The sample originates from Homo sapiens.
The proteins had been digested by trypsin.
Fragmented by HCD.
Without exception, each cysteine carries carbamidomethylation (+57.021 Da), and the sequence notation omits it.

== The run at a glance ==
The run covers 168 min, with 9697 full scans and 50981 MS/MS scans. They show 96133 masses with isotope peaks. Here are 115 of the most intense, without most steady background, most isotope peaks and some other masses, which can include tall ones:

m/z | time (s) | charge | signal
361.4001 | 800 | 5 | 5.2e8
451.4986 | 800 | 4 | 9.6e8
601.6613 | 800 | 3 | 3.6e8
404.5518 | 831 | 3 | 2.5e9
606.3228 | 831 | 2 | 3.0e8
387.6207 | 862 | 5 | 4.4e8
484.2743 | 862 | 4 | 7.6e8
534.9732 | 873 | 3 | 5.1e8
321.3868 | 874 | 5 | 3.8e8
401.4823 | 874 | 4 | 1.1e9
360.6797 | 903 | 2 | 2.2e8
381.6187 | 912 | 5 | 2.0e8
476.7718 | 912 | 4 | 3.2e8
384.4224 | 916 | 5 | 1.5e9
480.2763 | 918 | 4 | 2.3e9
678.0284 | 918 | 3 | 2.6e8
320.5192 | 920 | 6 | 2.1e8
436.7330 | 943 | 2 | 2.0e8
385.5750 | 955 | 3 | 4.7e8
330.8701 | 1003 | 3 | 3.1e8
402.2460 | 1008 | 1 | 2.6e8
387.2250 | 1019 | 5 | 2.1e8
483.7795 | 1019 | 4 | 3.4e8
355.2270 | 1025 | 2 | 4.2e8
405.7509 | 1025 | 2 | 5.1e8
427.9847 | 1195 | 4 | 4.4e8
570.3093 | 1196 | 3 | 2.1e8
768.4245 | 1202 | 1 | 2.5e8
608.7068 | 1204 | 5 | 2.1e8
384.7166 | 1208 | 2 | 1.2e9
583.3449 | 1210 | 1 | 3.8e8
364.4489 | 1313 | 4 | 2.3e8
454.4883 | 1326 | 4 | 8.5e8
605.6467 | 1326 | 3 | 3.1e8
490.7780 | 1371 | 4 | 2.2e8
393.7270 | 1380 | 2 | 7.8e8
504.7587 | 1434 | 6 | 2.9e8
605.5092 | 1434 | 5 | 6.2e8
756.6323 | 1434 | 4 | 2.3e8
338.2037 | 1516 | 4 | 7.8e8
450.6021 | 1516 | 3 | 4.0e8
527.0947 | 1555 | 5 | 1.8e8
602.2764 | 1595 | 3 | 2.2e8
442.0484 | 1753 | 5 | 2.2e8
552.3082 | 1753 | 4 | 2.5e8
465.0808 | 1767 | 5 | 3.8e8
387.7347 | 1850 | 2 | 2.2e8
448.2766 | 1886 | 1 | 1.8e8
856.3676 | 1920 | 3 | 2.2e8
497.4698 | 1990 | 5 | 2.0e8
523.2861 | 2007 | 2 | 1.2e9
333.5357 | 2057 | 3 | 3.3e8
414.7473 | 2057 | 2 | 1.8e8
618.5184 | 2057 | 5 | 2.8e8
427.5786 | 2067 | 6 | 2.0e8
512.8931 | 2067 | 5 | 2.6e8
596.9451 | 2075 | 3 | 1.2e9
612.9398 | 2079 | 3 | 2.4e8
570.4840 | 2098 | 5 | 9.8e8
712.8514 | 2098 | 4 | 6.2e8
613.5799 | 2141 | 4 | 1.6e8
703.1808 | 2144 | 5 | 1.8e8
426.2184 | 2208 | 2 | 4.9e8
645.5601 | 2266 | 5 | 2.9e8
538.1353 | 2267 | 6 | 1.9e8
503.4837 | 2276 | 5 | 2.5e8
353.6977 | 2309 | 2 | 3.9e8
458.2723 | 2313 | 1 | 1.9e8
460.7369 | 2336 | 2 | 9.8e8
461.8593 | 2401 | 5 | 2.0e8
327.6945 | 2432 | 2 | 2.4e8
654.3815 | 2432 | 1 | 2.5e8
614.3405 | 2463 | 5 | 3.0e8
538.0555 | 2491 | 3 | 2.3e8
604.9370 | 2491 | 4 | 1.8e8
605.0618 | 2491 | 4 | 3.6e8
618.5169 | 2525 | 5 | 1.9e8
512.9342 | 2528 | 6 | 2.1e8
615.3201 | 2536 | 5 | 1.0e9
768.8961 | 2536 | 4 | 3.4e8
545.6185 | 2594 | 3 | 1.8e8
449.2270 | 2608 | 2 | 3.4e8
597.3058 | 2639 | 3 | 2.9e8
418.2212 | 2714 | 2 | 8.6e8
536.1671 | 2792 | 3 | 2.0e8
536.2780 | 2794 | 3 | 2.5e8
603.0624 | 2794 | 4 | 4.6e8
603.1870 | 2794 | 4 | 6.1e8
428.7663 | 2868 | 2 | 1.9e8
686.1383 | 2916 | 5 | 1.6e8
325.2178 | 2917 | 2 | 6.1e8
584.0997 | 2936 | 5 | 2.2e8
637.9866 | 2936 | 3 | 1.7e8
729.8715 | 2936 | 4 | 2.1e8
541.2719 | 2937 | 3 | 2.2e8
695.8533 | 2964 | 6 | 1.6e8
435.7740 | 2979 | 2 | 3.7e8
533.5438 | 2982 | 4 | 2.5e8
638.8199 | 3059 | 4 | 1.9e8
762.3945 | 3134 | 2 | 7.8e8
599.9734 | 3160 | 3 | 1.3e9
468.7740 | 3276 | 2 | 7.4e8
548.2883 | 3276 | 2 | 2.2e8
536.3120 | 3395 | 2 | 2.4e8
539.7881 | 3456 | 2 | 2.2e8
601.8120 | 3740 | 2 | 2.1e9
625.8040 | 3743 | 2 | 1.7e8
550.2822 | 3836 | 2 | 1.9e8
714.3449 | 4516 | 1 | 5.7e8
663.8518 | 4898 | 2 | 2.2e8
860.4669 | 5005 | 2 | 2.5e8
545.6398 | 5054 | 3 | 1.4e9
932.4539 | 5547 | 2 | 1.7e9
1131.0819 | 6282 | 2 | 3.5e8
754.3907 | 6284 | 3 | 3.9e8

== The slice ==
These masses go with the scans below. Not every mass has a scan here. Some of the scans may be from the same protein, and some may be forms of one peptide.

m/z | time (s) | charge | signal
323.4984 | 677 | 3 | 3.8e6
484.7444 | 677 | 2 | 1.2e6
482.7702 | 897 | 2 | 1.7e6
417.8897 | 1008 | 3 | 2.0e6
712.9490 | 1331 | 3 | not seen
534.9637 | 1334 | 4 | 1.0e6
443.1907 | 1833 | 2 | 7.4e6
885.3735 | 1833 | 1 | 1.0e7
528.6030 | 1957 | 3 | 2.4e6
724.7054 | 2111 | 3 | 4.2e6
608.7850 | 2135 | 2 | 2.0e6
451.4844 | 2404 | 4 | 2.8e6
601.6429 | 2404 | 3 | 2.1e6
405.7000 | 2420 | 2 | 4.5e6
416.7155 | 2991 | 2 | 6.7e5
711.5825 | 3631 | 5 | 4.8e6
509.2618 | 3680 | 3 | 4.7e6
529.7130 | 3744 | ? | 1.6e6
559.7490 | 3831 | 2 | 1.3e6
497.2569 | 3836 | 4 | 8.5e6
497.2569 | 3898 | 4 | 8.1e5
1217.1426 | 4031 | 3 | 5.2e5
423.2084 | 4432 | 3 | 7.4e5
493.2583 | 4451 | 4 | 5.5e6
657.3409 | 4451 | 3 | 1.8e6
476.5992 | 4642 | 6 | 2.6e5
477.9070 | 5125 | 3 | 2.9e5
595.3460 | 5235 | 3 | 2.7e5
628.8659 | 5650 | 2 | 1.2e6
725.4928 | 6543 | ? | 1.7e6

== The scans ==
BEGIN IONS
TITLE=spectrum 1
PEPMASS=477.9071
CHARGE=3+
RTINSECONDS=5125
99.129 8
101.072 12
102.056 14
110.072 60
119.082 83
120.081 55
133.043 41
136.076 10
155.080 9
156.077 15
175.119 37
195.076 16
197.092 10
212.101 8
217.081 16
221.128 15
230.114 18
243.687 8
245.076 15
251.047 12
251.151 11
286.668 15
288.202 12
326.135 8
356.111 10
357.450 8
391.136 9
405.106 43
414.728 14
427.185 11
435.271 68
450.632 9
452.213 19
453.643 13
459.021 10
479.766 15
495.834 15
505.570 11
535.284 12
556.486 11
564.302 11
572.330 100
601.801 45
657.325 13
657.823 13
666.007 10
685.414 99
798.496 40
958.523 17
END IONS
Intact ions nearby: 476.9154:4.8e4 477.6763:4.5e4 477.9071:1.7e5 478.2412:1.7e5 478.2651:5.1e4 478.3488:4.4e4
ID: TQDECILHFLR (very strong, 99%)
Source protein: SWI/SNF complex subunit SMARCC1 (SMARCC1, Q92922) (or a close relative)
Peak identities: {"175.119": "y1", "288.202": "y2", "435.271": "y3", "572.330": "y4", "286.668": "y4^2", "685.414": "y5", "798.496": "y6", "958.523": "y7", "479.766": "y7^2", "601.801": "y9^2", "230.114": "b2", "535.284": "y8-H2O^2", "657.325": "y10-NH3^2", "212.101": "b2-H2O", "217.081": "internal-DE-CO", "245.076": "internal-DE", "251.151": "internal-LH", "405.106": "internal-DEC", "101.072": "immonium Q", "102.056": "immonium E", "110.072": "immonium H", "120.081": "immonium F", "133.043": "immonium C(cam)", "657.823": "y10-NH3^2 iso1"}

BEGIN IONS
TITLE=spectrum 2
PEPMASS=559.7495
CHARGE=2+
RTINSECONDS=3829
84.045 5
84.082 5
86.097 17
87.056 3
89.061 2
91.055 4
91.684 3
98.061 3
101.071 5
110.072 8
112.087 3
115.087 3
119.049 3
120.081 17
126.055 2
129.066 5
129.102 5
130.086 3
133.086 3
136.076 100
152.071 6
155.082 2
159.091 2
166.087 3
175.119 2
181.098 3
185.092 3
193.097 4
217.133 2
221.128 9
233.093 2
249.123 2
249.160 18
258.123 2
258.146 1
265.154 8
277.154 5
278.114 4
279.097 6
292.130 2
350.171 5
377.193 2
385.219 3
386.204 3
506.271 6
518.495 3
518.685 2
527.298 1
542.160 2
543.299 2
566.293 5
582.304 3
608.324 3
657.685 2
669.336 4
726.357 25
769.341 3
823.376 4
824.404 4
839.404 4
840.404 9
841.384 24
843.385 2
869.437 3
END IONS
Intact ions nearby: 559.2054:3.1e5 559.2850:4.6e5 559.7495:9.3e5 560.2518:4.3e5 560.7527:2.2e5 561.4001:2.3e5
ID: GGYDGYRPSF (very strong, 99%)
Source protein: Caprin-1 (CAPRIN1, Q14444)
Peak identities: {"166.087": "y1", "350.171": "y3", "506.271": "y4", "669.336": "y5", "726.357": "y6", "841.384": "y7", "278.114": "b3", "823.376": "y7-H2O", "87.056": "a2", "185.092": "internal-PS", "279.097": "internal-YD", "377.193": "internal-GYR", "112.087": "immonium R-NH3", "120.081": "immonium F", "136.076": "immonium Y"}

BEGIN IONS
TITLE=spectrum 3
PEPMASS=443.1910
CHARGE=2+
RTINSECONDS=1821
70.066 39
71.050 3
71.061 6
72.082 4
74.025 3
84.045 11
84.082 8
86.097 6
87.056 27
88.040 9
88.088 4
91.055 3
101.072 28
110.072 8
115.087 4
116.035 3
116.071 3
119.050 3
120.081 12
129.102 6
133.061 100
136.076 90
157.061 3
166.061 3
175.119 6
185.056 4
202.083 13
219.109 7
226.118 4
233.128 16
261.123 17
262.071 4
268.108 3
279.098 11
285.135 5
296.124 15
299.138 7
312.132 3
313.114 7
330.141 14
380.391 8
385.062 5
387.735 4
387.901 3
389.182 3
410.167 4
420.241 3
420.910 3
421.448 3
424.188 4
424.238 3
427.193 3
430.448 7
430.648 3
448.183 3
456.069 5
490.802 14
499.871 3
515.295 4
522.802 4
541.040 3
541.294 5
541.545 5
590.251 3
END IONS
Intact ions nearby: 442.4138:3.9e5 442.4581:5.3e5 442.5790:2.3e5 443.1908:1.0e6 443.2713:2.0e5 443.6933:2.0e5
ID: SNQPYYN (strong, 95%)
Source protein: Caprin-1 (CAPRIN1, Q14444)
Peak identities: {"133.061": "y1", "296.124": "y2", "202.083": "b2", "330.141": "b3", "427.193": "b4", "590.251": "b5", "116.035": "y1-NH3", "279.098": "y2-NH3", "185.056": "b2-NH3", "312.132": "b3-H2O", "313.114": "b3-NH3", "410.167": "b4-NH3", "226.118": "internal-QP", "233.128": "internal-PY-CO", "261.123": "internal-PY", "389.182": "internal-QPY", "424.188": "internal-PYY", "70.066": "immonium P", "84.045": "immonium Q-NH3", "87.056": "immonium N", "101.072": "immonium Q", "136.076": "immonium Y"}

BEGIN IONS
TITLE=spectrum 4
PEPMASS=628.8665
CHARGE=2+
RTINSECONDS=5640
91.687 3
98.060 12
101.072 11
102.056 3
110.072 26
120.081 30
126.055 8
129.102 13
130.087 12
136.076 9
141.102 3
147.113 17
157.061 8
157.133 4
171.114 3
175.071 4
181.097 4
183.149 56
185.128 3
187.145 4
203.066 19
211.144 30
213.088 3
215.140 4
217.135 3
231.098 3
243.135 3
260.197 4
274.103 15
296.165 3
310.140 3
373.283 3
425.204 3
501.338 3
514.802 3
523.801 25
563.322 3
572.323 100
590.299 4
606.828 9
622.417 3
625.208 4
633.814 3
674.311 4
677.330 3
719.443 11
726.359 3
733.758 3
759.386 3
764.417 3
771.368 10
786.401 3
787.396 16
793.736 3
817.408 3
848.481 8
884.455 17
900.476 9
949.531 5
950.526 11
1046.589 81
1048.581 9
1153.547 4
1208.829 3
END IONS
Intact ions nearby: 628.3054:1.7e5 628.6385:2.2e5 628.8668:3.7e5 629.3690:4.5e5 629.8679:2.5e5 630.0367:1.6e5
ID: LPPTEFAQLIK (very strong, 99%)
Source protein: Serine/threonine-protein kinase SIK3 (SIK3, Q9Y2K2)
Peak identities: {"147.113": "y1", "260.197": "y2", "373.283": "y3", "501.338": "y4", "719.443": "y6", "848.481": "y7", "949.531": "y8", "1046.589": "y9", "523.801": "y9^2", "572.323": "y10^2", "211.144": "b2", "884.455": "b8", "129.102": "y1-H2O", "130.087": "y1-NH3", "514.802": "y9-H2O^2", "563.322": "y10-H2O^2", "183.149": "a2", "213.088": "internal-TE-H2O", "231.098": "internal-TE", "425.204": "internal-PPTE", "674.311": "internal-PTEFAQ", "101.072": "immonium Q", "102.056": "immonium E", "120.081": "immonium F"}

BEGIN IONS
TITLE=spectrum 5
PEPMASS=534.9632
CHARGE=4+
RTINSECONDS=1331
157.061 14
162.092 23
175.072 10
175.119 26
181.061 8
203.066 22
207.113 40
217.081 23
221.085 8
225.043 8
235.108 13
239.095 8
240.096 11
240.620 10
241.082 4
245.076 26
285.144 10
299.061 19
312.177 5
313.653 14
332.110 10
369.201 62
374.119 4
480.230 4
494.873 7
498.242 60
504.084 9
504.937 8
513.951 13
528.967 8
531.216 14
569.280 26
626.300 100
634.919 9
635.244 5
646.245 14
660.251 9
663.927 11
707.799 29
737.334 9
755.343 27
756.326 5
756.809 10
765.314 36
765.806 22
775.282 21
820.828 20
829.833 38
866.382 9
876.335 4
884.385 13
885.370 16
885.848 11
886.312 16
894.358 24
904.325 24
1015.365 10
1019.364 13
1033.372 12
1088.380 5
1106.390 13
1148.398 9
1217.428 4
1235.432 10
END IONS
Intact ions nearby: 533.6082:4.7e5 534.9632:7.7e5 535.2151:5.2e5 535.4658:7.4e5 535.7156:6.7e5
ID: FSDEEDGRDSDEEGAEGHR (very strong, 99%)
Source protein: Protein PRRC2A (PRRC2A, P48634)
Peak identities: {"175.119": "y1", "312.177": "y2", "369.201": "y3", "498.242": "y4", "569.280": "y5", "285.144": "y5^2", "626.300": "y6", "313.653": "y6^2", "755.343": "y7", "884.385": "y8", "707.799": "y13^2", "765.314": "y14^2", "829.833": "y15^2", "894.358": "y16^2", "634.919": "y17^3", "663.927": "y18^3", "235.108": "b2", "480.230": "y4-H2O", "240.620": "y4-H2O^2", "737.334": "y7-H2O", "866.382": "y8-H2O", "820.828": "y15-H2O^2", "885.848": "y16-NH3^2", "904.325": "b17-H2O^2", "207.113": "a2", "175.072": "internal-SD-CO", "203.066": "internal-SD", "217.081": "internal-DE-CO", "245.076": "internal-DE", "332.110": "internal-SDE", "374.119": "internal-DEE"}

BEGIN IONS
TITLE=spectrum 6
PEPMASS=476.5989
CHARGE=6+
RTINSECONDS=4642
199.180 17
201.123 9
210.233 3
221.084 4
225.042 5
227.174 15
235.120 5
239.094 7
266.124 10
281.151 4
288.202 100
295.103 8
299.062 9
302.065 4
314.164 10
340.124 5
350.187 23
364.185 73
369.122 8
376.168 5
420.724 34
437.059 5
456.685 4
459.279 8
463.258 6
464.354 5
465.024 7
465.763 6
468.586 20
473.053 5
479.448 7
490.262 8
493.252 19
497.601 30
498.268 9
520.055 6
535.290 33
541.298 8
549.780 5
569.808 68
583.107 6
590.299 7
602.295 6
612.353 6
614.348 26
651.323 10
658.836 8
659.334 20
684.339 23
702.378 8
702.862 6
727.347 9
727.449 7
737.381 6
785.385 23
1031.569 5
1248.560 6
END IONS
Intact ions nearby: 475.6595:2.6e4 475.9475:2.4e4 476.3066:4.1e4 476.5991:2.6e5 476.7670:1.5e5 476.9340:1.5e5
ID: HQQVPHILQGLLSPR[Dimethyl]HSLTGHSDIR (moderate, 80%); anything else (very weak, 20%)
Source protein: Serine/threonine-protein kinase SIK3 (SIK3, Q9Y2K2), if the peptide is right
Peak identities: {"288.202": "y2", "490.262": "y4", "314.164": "y5^2", "684.339": "y6", "785.385": "y7", "702.378": "y12^2", "468.586": "y12^3", "497.601": "y13^3", "535.290": "y14^3", "266.124": "b2", "493.252": "b4", "590.299": "b5", "364.185": "b6^2", "420.724": "b7^2", "541.298": "b9^2", "569.808": "b10^2", "737.381": "y13-NH3^2", "376.168": "b3-H2O", "199.180": "internal-IL-CO", "201.123": "internal-LS", "227.174": "internal-IL", "235.120": "internal-PH", "340.124": "internal-HSD"}

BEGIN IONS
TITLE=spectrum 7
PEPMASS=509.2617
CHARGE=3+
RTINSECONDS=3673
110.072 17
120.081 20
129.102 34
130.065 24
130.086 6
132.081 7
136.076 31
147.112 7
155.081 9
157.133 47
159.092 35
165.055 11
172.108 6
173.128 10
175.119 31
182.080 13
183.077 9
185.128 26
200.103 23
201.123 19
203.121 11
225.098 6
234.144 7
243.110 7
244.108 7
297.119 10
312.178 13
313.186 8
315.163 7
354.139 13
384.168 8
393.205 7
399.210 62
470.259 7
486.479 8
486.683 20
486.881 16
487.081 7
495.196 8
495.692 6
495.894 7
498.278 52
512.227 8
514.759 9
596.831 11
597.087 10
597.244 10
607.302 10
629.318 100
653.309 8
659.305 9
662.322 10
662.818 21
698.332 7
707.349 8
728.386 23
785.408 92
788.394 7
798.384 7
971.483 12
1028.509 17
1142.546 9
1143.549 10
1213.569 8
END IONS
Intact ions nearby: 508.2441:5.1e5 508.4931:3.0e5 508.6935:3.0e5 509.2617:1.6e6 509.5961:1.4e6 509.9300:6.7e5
ID: LAQANGWGVMVSHR (very strong, 99%)
Source protein: Alpha-enolase (ENO1, P06733)
Peak identities: {"175.119": "y1", "312.178": "y2", "399.210": "y3", "498.278": "y4", "629.318": "y5", "315.163": "y5^2", "728.386": "y6", "785.408": "y7", "393.205": "y7^2", "971.483": "y8", "514.759": "y9^2", "1142.546": "y10", "607.302": "y11^2", "185.128": "b2", "313.186": "b3", "798.384": "b8", "1028.509": "b10", "662.322": "y12-H2O^2", "662.818": "y12-NH3^2", "698.332": "y13-NH3^2", "157.133": "a2", "172.108": "internal-AQ-CO", "200.103": "internal-AQ", "225.098": "internal-SH", "243.110": "internal-ANG", "244.108": "internal-GW", "110.072": "immonium H", "159.092": "immonium W", "1143.549": "y10 iso1"}

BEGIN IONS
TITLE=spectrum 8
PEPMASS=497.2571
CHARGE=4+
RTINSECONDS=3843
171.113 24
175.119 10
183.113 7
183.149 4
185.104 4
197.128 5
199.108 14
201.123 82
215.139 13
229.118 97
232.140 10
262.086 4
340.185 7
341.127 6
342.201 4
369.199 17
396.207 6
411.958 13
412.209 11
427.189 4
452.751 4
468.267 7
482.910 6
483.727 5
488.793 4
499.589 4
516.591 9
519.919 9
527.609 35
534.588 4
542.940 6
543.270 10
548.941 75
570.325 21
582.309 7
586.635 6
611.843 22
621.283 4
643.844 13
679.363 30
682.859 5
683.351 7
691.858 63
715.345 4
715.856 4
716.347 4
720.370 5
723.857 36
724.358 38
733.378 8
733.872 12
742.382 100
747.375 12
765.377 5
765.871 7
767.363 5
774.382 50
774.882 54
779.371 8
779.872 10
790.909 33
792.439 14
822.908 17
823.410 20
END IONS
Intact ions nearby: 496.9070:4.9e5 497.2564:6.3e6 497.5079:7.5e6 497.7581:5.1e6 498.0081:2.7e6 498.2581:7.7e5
ID: VELPTCM[Oxidation]YR[Dimethyl]LPNVHGR (strong, 90%)
Source protein: Aminoacyl tRNA synthase complex-interacting multifunctional protein 2 (AIMP2, Q13155)
Peak identities: {"175.119": "y1", "232.140": "y2", "369.199": "y3", "185.104": "y3^2", "468.267": "y4", "582.309": "y5", "679.363": "y6", "340.185": "y6^2", "488.793": "y8^2", "570.325": "y9^2", "643.844": "y10^2", "723.857": "y11^2", "482.910": "y11^3", "774.382": "y12^2", "516.591": "y12^3", "822.908": "y13^2", "548.941": "y13^3", "411.958": "y13^4", "586.635": "y14^3", "229.118": "b2", "342.201": "b3", "611.843": "y10-CH4SO^2", "691.858": "y11-CH4SO^2", "715.345": "y11-NH3^2", "742.382": "y12-CH4SO^2", "765.377": "y12-H2O^2", "765.871": "y12-NH3^2", "790.909": "y13-CH4SO^2", "201.123": "a2", "171.113": "internal-PT-CO", "199.108": "internal-PT", "262.086": "internal-TC", "412.209": "y13^4 iso1", "724.358": "y11^2 iso1", "774.882": "y12^2 iso1", "823.410": "y13^2 iso1"}

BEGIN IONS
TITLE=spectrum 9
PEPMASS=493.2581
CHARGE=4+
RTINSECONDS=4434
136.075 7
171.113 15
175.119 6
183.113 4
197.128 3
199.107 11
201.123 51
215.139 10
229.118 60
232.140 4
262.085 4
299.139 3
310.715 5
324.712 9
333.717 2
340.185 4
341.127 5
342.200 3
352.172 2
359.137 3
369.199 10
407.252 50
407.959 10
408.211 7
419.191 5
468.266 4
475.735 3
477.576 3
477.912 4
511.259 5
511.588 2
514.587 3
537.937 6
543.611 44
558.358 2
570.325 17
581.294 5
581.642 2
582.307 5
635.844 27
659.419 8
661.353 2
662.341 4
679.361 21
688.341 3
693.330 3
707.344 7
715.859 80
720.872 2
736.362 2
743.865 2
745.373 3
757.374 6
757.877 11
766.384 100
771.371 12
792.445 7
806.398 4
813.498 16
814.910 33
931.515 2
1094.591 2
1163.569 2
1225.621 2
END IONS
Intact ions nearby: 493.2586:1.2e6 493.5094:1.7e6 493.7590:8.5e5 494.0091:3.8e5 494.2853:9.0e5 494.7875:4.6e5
Against scan 8, the neutral mass is about 16.00 Da lighter. Shared peaks include that scan's y1, y2, y3, y4, y5, y6, y6^2 and y9^2. Moved by the same mass, divided by the ion's charge: scan 8's y10^2 to 635.844, y11^2 to 715.859, y11^3 to 477.576, y12^2 to 766.384, y12^3 to 511.259.
ID: VELPTCMYR[Dimethyl]LPNVHGR (strong, 85%); anything else (very weak, 15%)
Source protein: Aminoacyl tRNA synthase complex-interacting multifunctional protein 2 (AIMP2, Q13155)
Peak identities: {"175.119": "y1", "232.140": "y2", "369.199": "y3", "468.266": "y4", "582.307": "y5", "679.361": "y6", "340.185": "y6^2", "792.445": "y7", "570.325": "y9^2", "635.844": "y10^2", "715.859": "y11^2", "477.576": "y11^3", "766.384": "y12^2", "511.259": "y12^3", "814.910": "y13^2", "543.611": "y13^3", "407.959": "y13^4", "229.118": "b2", "342.200": "b3", "352.172": "y3-NH3", "662.341": "y6-NH3", "707.344": "y11-NH3^2", "757.374": "y12-H2O^2", "757.877": "y12-NH3^2", "806.398": "y13-NH3^2", "201.123": "a2", "171.113": "internal-PT-CO", "199.107": "internal-PT", "262.085": "internal-TC", "341.127": "internal-PTC-H2O", "359.137": "internal-PTC", "136.075": "immonium Y", "408.211": "y13^4 iso1", "477.912": "y11^3 iso1"}

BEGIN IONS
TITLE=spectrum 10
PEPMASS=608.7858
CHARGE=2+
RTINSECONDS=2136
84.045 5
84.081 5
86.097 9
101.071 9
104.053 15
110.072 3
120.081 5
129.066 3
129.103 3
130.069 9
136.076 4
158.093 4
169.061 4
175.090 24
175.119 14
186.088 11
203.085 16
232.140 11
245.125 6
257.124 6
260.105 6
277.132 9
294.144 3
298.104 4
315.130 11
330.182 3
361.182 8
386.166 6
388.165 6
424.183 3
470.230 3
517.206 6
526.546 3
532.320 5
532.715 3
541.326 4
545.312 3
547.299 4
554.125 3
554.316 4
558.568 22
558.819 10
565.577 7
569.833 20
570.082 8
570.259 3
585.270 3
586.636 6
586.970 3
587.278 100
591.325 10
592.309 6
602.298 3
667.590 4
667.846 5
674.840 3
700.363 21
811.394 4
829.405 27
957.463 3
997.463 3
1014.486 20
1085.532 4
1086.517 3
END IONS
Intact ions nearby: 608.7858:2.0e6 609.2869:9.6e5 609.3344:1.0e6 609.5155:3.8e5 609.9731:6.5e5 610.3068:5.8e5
ID: MAGQEIPEEGR (very strong, 99%)
Source protein: WW domain-binding protein 11 (WBP11, Q9Y2W2)
Peak identities: {"175.119": "y1", "232.140": "y2", "361.182": "y3", "587.278": "y5", "294.144": "y5^2", "700.363": "y6", "829.405": "y7", "957.463": "y8", "1014.486": "y9", "1085.532": "y10", "203.085": "b2", "260.105": "b3", "388.165": "b4", "517.206": "b5", "158.093": "y1-NH3", "811.394": "y7-H2O", "470.230": "y8-H2O^2", "997.463": "y9-NH3", "175.090": "a2", "129.066": "internal-AG", "186.088": "internal-GQ", "257.124": "internal-AGQ", "315.130": "internal-GQE", "386.166": "internal-AGQE", "84.045": "immonium E-H2O", "86.097": "immonium L/I", "101.071": "immonium Q", "104.053": "immonium M"}

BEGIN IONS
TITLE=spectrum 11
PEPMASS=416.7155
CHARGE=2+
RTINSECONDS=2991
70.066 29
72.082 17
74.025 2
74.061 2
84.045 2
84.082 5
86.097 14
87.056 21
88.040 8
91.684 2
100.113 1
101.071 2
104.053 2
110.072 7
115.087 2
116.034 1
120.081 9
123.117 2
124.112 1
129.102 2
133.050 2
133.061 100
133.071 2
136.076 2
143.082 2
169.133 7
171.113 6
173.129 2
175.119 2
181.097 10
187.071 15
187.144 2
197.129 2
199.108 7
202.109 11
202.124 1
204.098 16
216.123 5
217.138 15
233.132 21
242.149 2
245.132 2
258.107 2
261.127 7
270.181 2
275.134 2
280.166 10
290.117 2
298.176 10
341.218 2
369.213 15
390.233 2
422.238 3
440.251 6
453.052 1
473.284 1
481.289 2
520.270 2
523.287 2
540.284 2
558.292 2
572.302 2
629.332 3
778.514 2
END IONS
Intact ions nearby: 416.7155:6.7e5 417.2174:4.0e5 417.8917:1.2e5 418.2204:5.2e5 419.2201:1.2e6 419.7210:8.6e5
ID: M[Oxidation]IPTVAAN (strong, 95%)
Source protein: SWI/SNF complex subunit SMARCC1 (SMARCC1, Q92922)
Peak identities: {"133.061": "y1", "204.098": "y2", "275.134": "y3", "572.302": "y6", "261.127": "b2", "558.292": "b5", "629.332": "b6", "116.034": "y1-NH3", "187.071": "y2-NH3", "258.107": "y3-NH3", "197.129": "b2-CH4SO", "540.284": "b5-H2O", "233.132": "a2", "115.087": "internal-AA-CO", "143.082": "internal-AA", "171.113": "internal-VA", "181.097": "internal-PT-H2O", "199.108": "internal-PT", "242.149": "internal-VAA", "280.166": "internal-PTV-H2O", "298.176": "internal-PTV", "369.213": "internal-PTVA", "440.251": "internal-PTVAA", "70.066": "immonium P", "72.082": "immonium V", "74.061": "immonium T", "86.097": "immonium L/I", "87.056": "immonium N", "104.053": "immonium M"}

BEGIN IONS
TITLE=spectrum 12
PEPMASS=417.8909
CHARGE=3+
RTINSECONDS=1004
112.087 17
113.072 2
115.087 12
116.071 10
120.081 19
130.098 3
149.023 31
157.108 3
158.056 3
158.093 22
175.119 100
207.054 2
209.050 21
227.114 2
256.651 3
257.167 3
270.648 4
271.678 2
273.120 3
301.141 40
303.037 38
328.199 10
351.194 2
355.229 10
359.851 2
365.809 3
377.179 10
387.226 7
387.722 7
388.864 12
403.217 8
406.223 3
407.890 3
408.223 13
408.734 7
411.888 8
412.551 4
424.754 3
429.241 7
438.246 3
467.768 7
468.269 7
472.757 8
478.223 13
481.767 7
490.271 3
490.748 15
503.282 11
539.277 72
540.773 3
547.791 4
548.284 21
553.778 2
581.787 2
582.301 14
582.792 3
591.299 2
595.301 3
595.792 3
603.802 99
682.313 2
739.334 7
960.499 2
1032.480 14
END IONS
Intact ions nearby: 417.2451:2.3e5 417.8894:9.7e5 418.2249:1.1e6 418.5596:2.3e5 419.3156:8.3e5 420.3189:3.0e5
ID: SR[Dimethyl]GR[Dimethyl]GGFTSDR (strong, 85%); anything else (very weak, 15%)
Source protein: CCHC-type zinc finger nucleic acid binding protein (CNBP, P62633)
Peak identities: {"175.119": "y1", "377.179": "y3", "478.223": "y4", "682.313": "y6", "739.334": "y7", "490.748": "y9^2", "257.167": "b4^2", "387.722": "b7^2", "438.246": "b8^2", "481.767": "b9^2", "539.277": "b10^2", "157.108": "y1-H2O", "158.093": "y1-NH3", "273.120": "y2-NH3", "429.241": "b8-H2O^2", "472.757": "b9-H2O^2", "411.888": "precursor-H2O^3", "112.087": "immonium R-NH3", "120.081": "immonium F"}

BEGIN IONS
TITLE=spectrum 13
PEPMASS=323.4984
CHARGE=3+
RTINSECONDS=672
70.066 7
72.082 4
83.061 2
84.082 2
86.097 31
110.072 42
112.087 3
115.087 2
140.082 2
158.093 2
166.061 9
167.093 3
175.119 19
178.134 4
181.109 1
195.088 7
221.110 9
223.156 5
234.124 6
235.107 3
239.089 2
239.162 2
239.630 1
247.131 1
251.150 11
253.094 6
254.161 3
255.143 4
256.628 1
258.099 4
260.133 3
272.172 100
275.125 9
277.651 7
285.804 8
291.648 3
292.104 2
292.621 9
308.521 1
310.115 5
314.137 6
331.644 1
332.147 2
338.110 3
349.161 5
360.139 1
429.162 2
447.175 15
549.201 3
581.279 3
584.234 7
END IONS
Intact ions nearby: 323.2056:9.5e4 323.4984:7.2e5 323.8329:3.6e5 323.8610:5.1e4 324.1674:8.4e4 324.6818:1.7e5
ID: LHHGHDPR (very strong, 98%)
Source protein: Protein PRRC2A (PRRC2A, P48634)
Peak identities: {"175.119": "y1", "272.172": "y2", "581.279": "y5", "285.804": "y7^3", "251.150": "b2", "291.648": "b5^2", "349.161": "b6^2", "158.093": "y1-NH3", "254.161": "y2-H2O", "255.143": "y2-NH3", "223.156": "a2", "167.093": "internal-HG-CO", "195.088": "internal-HG", "247.131": "internal-HH-CO", "253.094": "internal-HD", "275.125": "internal-HH", "310.115": "internal-GHD", "332.147": "internal-HHG", "447.175": "internal-HGHD", "70.066": "immonium P", "86.097": "immonium L/I", "110.072": "immonium H", "112.087": "immonium R-NH3"}

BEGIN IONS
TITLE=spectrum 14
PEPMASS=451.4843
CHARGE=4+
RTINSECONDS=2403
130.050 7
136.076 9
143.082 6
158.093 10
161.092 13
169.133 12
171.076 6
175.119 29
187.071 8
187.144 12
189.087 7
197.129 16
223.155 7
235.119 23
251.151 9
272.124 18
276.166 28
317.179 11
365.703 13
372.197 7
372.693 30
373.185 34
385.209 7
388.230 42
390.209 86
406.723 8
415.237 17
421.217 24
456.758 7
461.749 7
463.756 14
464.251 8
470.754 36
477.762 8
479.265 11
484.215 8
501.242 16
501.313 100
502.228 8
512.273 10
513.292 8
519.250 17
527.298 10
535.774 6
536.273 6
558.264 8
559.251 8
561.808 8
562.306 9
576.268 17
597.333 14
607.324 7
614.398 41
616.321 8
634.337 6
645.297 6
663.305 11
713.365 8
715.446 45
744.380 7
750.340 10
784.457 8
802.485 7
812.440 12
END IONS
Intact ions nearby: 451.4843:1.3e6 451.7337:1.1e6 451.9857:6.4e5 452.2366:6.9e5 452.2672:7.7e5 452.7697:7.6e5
ID: VPHLIDHQISSGENTR (very strong, 99%)
Source protein: SR-related and CTD-associated factor 8 (SCAF8, Q9UPN6)
Peak identities: {"175.119": "y1", "276.166": "y2", "390.209": "y3", "519.250": "y4", "576.268": "y5", "663.305": "y6", "750.340": "y7", "536.273": "y14^3", "197.129": "b2", "812.440": "b7", "406.723": "b7^2", "470.754": "b8^2", "527.298": "b9^2", "158.093": "y1-NH3", "372.197": "y3-H2O", "373.185": "y3-NH3", "501.242": "y4-H2O", "502.228": "y4-NH3", "558.264": "y5-H2O", "559.251": "y5-NH3", "645.297": "y6-H2O", "461.749": "b8-H2O^2", "561.808": "b10-H2O^2", "169.133": "a2", "187.071": "internal-GE", "223.155": "internal-HL-CO", "235.119": "internal-PH", "251.151": "internal-HL", "562.306": "b10-H2O^2 iso1"}

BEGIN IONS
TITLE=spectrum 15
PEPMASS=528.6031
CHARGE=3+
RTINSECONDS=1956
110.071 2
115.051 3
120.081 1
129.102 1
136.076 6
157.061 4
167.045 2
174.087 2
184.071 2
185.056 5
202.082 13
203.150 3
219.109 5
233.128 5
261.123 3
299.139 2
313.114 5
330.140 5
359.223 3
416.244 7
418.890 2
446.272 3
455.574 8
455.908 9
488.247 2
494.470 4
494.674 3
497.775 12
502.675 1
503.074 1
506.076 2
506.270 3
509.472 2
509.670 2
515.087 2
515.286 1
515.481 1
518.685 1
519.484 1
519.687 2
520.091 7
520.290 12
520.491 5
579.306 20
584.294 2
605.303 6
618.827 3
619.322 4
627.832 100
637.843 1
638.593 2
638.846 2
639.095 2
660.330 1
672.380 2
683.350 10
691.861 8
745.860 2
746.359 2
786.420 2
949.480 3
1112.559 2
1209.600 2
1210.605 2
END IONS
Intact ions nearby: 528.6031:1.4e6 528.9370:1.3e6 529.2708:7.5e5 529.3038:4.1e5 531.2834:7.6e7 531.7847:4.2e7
ID: SNQPYYNSR[Dimethyl]GVSR[Dimethyl] (strong, 85%); anything else (very weak, 15%)
Source protein: Caprin-1 (CAPRIN1, Q14444)
Peak identities: {"203.150": "y1", "446.272": "y4", "359.223": "y6^2", "416.244": "y7^2", "497.775": "y8^2", "579.306": "y9^2", "627.832": "y10^2", "418.890": "y10^3", "691.861": "y11^2", "202.082": "b2", "330.140": "b3", "618.827": "y10-H2O^2", "619.322": "y10-NH3^2", "683.350": "y11-NH3^2", "184.071": "b2-H2O", "185.056": "b2-NH3", "313.114": "b3-NH3", "174.087": "a2", "233.128": "internal-PY-CO", "261.123": "internal-PY", "136.076": "immonium Y"}

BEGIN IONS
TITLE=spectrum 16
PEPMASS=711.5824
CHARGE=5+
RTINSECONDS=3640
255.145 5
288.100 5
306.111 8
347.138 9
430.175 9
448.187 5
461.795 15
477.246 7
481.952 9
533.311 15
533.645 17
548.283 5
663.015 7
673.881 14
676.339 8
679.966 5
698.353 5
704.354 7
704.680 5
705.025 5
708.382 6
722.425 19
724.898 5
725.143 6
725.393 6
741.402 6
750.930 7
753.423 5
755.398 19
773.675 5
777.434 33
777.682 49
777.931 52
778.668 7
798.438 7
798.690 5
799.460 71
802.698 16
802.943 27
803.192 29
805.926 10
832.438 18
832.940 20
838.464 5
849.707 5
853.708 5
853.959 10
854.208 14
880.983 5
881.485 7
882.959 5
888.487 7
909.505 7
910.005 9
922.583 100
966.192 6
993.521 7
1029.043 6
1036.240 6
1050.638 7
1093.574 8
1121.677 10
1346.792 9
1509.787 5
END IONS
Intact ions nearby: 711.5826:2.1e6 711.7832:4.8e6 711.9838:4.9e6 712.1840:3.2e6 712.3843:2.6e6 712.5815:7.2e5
ID: AAGM[Oxidation]TPLYAGQR[Dimethyl]LPQHGYPGPPQAQPLPR[Dimethyl]QGVK (very weak, 30%); anything else (moderate, 70%)
Source protein: Zinc finger MIZ domain-containing protein 2 (ZMIZ2, Q8NF64), if the peptide is right
Peak identities: {"922.583": "y8", "461.795": "y8^2", "1050.638": "y9", "1121.677": "y10", "1346.792": "y12", "722.425": "y13^2", "481.952": "y13^3", "750.930": "y14^2", "799.460": "y15^2", "533.311": "y15^3", "909.505": "y17^2", "966.192": "y26^3", "1036.240": "y28^3", "347.138": "b4", "448.187": "b5", "704.354": "b20^3", "430.175": "b5-H2O", "288.100": "internal-GM[Oxidation]T-H2O", "306.111": "internal-GM[Oxidation]T", "477.246": "internal-PGPPQ", "548.283": "internal-PGPPQA", "533.645": "y15^3 iso1", "910.005": "y17^2 iso1"}

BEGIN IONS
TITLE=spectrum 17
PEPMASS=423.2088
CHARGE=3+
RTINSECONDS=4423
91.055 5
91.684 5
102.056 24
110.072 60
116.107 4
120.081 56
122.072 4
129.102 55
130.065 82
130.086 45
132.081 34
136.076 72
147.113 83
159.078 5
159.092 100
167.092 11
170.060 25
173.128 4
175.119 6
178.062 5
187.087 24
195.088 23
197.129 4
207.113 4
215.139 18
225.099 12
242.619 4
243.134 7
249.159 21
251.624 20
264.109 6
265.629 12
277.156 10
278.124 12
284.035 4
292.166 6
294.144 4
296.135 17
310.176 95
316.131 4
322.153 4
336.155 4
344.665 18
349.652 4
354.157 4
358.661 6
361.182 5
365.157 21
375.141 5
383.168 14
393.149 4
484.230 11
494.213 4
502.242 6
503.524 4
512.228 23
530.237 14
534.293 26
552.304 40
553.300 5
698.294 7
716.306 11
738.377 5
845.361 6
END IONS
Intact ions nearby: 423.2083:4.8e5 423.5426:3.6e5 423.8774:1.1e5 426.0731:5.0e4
ID: TGHSFWEIYK (very strong, 99%)
Source protein: Serine-protein kinase ATM (ATM, Q13315)
Peak identities: {"147.113": "y1", "310.176": "y2", "552.304": "y4", "738.377": "y5", "159.078": "b2", "296.135": "b3", "383.168": "b4", "530.237": "b5", "716.306": "b6", "358.661": "b6^2", "845.361": "b7", "129.102": "y1-H2O", "130.086": "y1-NH3", "292.166": "y2-H2O", "534.293": "y4-H2O", "361.182": "y5-NH3^2", "278.124": "b3-H2O", "365.157": "b4-H2O", "512.228": "b5-H2O", "698.294": "b6-H2O", "349.652": "b6-H2O^2", "502.242": "a5", "167.092": "internal-GH-CO", "195.088": "internal-GH", "215.139": "internal-EI-CO", "225.099": "internal-HS", "243.134": "internal-EI", "249.159": "internal-IY-CO", "277.156": "internal-IY", "316.131": "internal-WE", "102.056": "immonium E", "110.072": "immonium H", "120.081": "immonium F", "136.076": "immonium Y", "159.092": "immonium W"}

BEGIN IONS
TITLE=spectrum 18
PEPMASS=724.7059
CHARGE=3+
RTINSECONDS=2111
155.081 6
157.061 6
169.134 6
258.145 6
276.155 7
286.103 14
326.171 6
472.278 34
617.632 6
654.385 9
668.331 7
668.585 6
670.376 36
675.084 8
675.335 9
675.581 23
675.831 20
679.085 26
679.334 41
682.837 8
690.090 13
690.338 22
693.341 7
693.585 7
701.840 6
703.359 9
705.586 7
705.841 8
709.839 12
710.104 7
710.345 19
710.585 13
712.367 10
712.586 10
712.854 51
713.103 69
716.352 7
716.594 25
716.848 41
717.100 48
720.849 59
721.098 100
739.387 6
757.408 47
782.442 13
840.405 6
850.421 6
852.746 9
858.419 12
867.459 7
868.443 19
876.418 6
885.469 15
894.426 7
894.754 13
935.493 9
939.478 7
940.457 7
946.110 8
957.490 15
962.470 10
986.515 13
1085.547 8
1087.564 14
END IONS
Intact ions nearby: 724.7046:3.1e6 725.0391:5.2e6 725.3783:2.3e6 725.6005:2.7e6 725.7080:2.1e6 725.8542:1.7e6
ID: SSEPVKETVQTTQSPTPVEK (strong, 90%)
Source protein: SR-related and CTD-associated factor 8 (SCAF8, Q9UPN6)
Peak identities: {"276.155": "y2", "472.278": "y4", "670.376": "y6", "757.408": "y7", "885.469": "y8", "986.515": "y9", "1087.564": "y10", "858.419": "b8", "957.490": "b9", "1085.547": "b10", "258.145": "y2-H2O", "867.459": "y8-H2O", "868.443": "y8-NH3", "157.061": "b2-H2O", "286.103": "b3-H2O", "840.405": "b8-H2O", "939.478": "b9-H2O", "940.457": "b9-NH3", "326.171": "internal-EPV", "654.385": "internal-PVKETV"}

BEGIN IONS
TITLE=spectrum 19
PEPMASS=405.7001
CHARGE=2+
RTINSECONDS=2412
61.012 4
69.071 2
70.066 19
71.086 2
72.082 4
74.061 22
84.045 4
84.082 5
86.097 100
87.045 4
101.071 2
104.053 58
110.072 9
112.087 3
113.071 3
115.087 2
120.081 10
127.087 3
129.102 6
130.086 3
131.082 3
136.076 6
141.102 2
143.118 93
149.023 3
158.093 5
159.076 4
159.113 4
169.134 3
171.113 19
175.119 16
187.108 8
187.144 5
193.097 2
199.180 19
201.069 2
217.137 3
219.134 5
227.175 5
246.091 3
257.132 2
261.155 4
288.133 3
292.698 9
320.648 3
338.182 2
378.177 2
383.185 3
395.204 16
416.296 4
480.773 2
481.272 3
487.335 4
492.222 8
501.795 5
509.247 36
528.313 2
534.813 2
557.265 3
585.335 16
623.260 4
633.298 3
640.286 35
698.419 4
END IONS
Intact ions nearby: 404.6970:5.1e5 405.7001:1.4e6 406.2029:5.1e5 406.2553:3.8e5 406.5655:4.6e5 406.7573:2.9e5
ID: GLMNGYR (very strong, 99%)
Source protein: Caprin-1 (CAPRIN1, Q14444)
Peak identities: {"175.119": "y1", "338.182": "y2", "395.204": "y3", "509.247": "y4", "640.286": "y5", "320.648": "y5^2", "171.113": "b2", "158.093": "y1-NH3", "378.177": "y3-NH3", "492.222": "y4-NH3", "623.260": "y5-NH3", "143.118": "a2", "246.091": "internal-MN", "86.097": "immonium L/I", "104.053": "immonium M", "112.087": "immonium R-NH3", "136.076": "immonium Y"}

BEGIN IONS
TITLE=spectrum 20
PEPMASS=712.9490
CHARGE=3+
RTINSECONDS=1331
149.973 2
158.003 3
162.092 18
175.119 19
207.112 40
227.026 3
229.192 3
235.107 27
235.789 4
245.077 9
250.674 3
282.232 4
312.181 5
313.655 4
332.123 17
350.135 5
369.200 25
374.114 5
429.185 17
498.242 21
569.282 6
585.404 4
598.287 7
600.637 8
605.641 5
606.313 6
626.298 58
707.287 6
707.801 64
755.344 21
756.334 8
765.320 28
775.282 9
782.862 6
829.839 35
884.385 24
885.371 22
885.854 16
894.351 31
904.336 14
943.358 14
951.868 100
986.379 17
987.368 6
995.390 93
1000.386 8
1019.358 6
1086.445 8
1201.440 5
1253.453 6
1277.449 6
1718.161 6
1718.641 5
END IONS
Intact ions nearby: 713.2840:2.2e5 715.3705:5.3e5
The same neutral mass as scan 5, in a different charge state and at about the same time. The peaks in common include that scan's y6, y6^2, y7, y8, y13^2, y14^2, y15^2 and y16^2.
ID: FSDEEDGRDSDEEGAEGHR (very strong, 99%)
Source protein: Protein PRRC2A (PRRC2A, P48634)
Peak identities: {"175.119": "y1", "312.181": "y2", "369.200": "y3", "498.242": "y4", "569.282": "y5", "626.298": "y6", "313.655": "y6^2", "755.344": "y7", "884.385": "y8", "1086.445": "y10", "707.801": "y13^2", "765.320": "y14^2", "829.839": "y15^2", "894.351": "y16^2", "951.868": "y17^2", "995.390": "y18^2", "235.107": "b2", "350.135": "b3", "1253.453": "b11", "885.854": "y16-NH3^2", "943.358": "y17-NH3^2", "986.379": "y18-H2O^2", "332.123": "b3-H2O", "904.336": "b17-H2O^2", "207.112": "a2", "245.077": "internal-DE"}

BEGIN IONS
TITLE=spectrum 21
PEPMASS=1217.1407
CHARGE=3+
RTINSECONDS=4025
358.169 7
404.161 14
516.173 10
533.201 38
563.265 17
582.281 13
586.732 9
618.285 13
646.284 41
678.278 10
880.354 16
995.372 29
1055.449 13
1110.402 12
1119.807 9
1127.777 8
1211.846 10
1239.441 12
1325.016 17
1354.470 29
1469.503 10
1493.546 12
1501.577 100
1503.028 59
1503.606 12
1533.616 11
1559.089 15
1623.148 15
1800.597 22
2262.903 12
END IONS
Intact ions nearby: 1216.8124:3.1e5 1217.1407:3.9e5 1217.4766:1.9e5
ID: M[Oxidation]AGQEIPEEGREVEEFSEDDDEDDSDDSEAEK via the M+2 peak (strong, 90%)
Source protein: WW domain-binding protein 11 (WBP11, Q9Y2W2)
Peak identities: {"563.265": "y5", "880.354": "y8", "995.372": "y9", "1110.402": "y10", "1239.441": "y11", "1354.470": "y12", "1469.503": "y13", "1800.597": "y16", "1501.577": "y26^2", "404.161": "b4", "533.201": "b5", "646.284": "b6", "516.173": "b5-NH3", "618.285": "a6"}

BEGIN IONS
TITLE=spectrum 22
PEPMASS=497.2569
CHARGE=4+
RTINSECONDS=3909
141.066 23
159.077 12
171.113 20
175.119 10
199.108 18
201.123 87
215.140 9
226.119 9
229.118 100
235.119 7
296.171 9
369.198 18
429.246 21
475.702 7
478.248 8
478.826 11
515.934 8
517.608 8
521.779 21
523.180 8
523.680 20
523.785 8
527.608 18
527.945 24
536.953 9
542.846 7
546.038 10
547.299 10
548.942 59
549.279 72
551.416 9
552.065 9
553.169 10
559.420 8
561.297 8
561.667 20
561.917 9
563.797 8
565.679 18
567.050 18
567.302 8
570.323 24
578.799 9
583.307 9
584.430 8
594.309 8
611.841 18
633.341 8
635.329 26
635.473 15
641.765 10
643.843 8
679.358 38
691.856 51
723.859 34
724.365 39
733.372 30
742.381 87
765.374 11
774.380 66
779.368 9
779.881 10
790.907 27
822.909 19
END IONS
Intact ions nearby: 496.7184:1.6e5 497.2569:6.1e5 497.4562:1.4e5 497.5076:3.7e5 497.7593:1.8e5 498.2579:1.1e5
The same precursor as scan 8. The peaks in common include that scan's y3, y6, y9^2, y10^2, y11^2, y12^2, y13^2 and y13^3.
ID: VELPTCM[Oxidation]YR[Dimethyl]LPNVHGR (strong, 85%); anything else (very weak, 15%)
Source protein: Aminoacyl tRNA synthase complex-interacting multifunctional protein 2 (AIMP2, Q13155)
Peak identities: {"175.119": "y1", "369.198": "y3", "679.358": "y6", "570.323": "y9^2", "643.843": "y10^2", "723.859": "y11^2", "774.380": "y12^2", "822.909": "y13^2", "548.942": "y13^3", "229.118": "b2", "611.841": "y10-CH4SO^2", "635.329": "y10-NH3^2", "691.856": "y11-CH4SO^2", "742.381": "y12-CH4SO^2", "765.374": "y12-H2O^2", "790.907": "y13-CH4SO^2", "201.123": "a2", "549.279": "y13^3 iso1", "724.365": "y11^2 iso1"}

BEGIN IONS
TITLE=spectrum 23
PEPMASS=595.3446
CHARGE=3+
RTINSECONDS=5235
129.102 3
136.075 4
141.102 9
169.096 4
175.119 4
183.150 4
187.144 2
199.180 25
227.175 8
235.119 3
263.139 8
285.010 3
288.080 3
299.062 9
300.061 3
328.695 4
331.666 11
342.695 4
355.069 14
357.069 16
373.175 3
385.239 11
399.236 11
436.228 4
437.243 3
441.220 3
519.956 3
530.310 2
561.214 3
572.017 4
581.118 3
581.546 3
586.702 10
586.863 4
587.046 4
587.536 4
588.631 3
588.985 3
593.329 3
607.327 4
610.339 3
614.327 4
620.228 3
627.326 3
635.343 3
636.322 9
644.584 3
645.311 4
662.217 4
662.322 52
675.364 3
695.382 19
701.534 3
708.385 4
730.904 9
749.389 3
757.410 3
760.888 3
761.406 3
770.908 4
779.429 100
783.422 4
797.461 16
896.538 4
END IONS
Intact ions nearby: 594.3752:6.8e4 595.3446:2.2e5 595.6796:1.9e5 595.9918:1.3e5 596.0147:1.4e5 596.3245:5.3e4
ID: LLPAPR[Dimethyl]AYLVPENFR (strong, 85%); anything else (very weak, 15%)
Source protein: E3 ubiquitin-protein ligase ZNF598 (ZNF598, Q86UK7)
Peak identities: {"175.119": "y1", "436.228": "y3", "662.322": "y5", "331.666": "y5^2", "761.406": "y6", "695.382": "y11^2", "730.904": "y12^2", "779.429": "y13^2", "519.956": "y13^3", "227.175": "b2", "770.908": "y13-NH3^2", "199.180": "a2", "141.102": "internal-PA-CO", "169.096": "internal-PA", "136.075": "immonium Y"}

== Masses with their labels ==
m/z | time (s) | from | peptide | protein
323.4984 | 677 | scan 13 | LHHGHDPR | PRRC2A
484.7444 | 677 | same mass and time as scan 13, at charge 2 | LHHGHDPR | PRRC2A
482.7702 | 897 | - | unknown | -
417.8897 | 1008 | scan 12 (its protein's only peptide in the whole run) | SR[Dimethyl]GR[Dimethyl]GGFTSDR | CNBP (rests on one peptide)
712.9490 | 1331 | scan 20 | FSDEEDGRDSDEEGAEGHR | PRRC2A
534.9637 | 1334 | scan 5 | FSDEEDGRDSDEEGAEGHR | PRRC2A
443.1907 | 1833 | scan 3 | SNQPYYN | CAPRIN1
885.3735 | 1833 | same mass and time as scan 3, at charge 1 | SNQPYYN | CAPRIN1
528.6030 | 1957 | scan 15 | SNQPYYNSR[Dimethyl]GVSR[Dimethyl] | CAPRIN1
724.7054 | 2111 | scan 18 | SSEPVKETVQTTQSPTPVEK | SCAF8
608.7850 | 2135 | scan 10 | MAGQEIPEEGR | WBP11
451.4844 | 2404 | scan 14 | VPHLIDHQISSGENTR | SCAF8
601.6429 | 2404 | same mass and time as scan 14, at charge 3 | VPHLIDHQISSGENTR | SCAF8
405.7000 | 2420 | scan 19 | GLMNGYR | CAPRIN1
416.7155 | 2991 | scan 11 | M[Oxidation]IPTVAAN | SMARCC1
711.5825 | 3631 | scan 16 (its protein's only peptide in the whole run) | AAGM[Oxidation]TPLYAGQR[Dimethyl]LPQHGYPGPPQAQPLPR[Dimethyl]QGVK (only a guess) | ZMIZ2, if the peptide is right (rests on one peptide)
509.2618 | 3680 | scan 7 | LAQANGWGVMVSHR | ENO1
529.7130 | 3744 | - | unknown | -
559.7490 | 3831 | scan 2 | GGYDGYRPSF | CAPRIN1
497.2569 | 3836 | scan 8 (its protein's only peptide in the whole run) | VELPTCM[Oxidation]YR[Dimethyl]LPNVHGR | AIMP2 (rests on one peptide)
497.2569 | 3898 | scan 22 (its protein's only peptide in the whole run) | VELPTCM[Oxidation]YR[Dimethyl]LPNVHGR | AIMP2 (rests on one peptide)
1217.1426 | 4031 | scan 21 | M[Oxidation]AGQEIPEEGREVEEFSEDDDEDDSDDSEAEK via the M+2 peak | WBP11
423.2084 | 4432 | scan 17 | TGHSFWEIYK | ATM
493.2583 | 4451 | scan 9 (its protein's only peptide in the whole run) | VELPTCMYR[Dimethyl]LPNVHGR | AIMP2 (rests on one peptide)
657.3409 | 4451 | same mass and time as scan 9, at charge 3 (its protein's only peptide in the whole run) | VELPTCMYR[Dimethyl]LPNVHGR | AIMP2 (rests on one peptide)
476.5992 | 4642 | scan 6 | HQQVPHILQGLLSPR[Dimethyl]HSLTGHSDIR (uncertain) | SIK3, if the peptide is right
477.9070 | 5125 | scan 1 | TQDECILHFLR | SMARCC1 (or a close relative)
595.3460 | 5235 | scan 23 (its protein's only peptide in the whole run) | LLPAPR[Dimethyl]AYLVPENFR | ZNF598 (rests on one peptide)
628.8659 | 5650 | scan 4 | LPPTEFAQLIK | SIK3
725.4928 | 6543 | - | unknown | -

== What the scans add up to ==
- Scans 1 and 11: 2 peptides of SWI/SNF complex subunit SMARCC1 (SMARCC1, Q92922). These scans cover residues 653-663 and 1033-1040 of its 1105 residues. 1 of the peptides could also come from a close relative.
- Scans 2, 3, 15 and 19: 4 peptides of Caprin-1 (CAPRIN1, Q14444). These scans cover residues 600-612, 620-626 and 634-643 of its 709 residues.
- Scans 5, 13 and 20: 2 peptides of Protein PRRC2A (PRRC2A, P48634). These scans cover residues 225-232 and 341-359 of its 2157 residues.
- Scans 10 and 21: 2 peptides of WW domain-binding protein 11 (WBP11, Q9Y2W2). These scans cover residues 337-368 of its 641 residues.
- Scans 14 and 18: 2 peptides of SR-related and CTD-associated factor 8 (SCAF8, Q9UPN6). These scans cover residues 604-623 and 770-785 of its 1271 residues.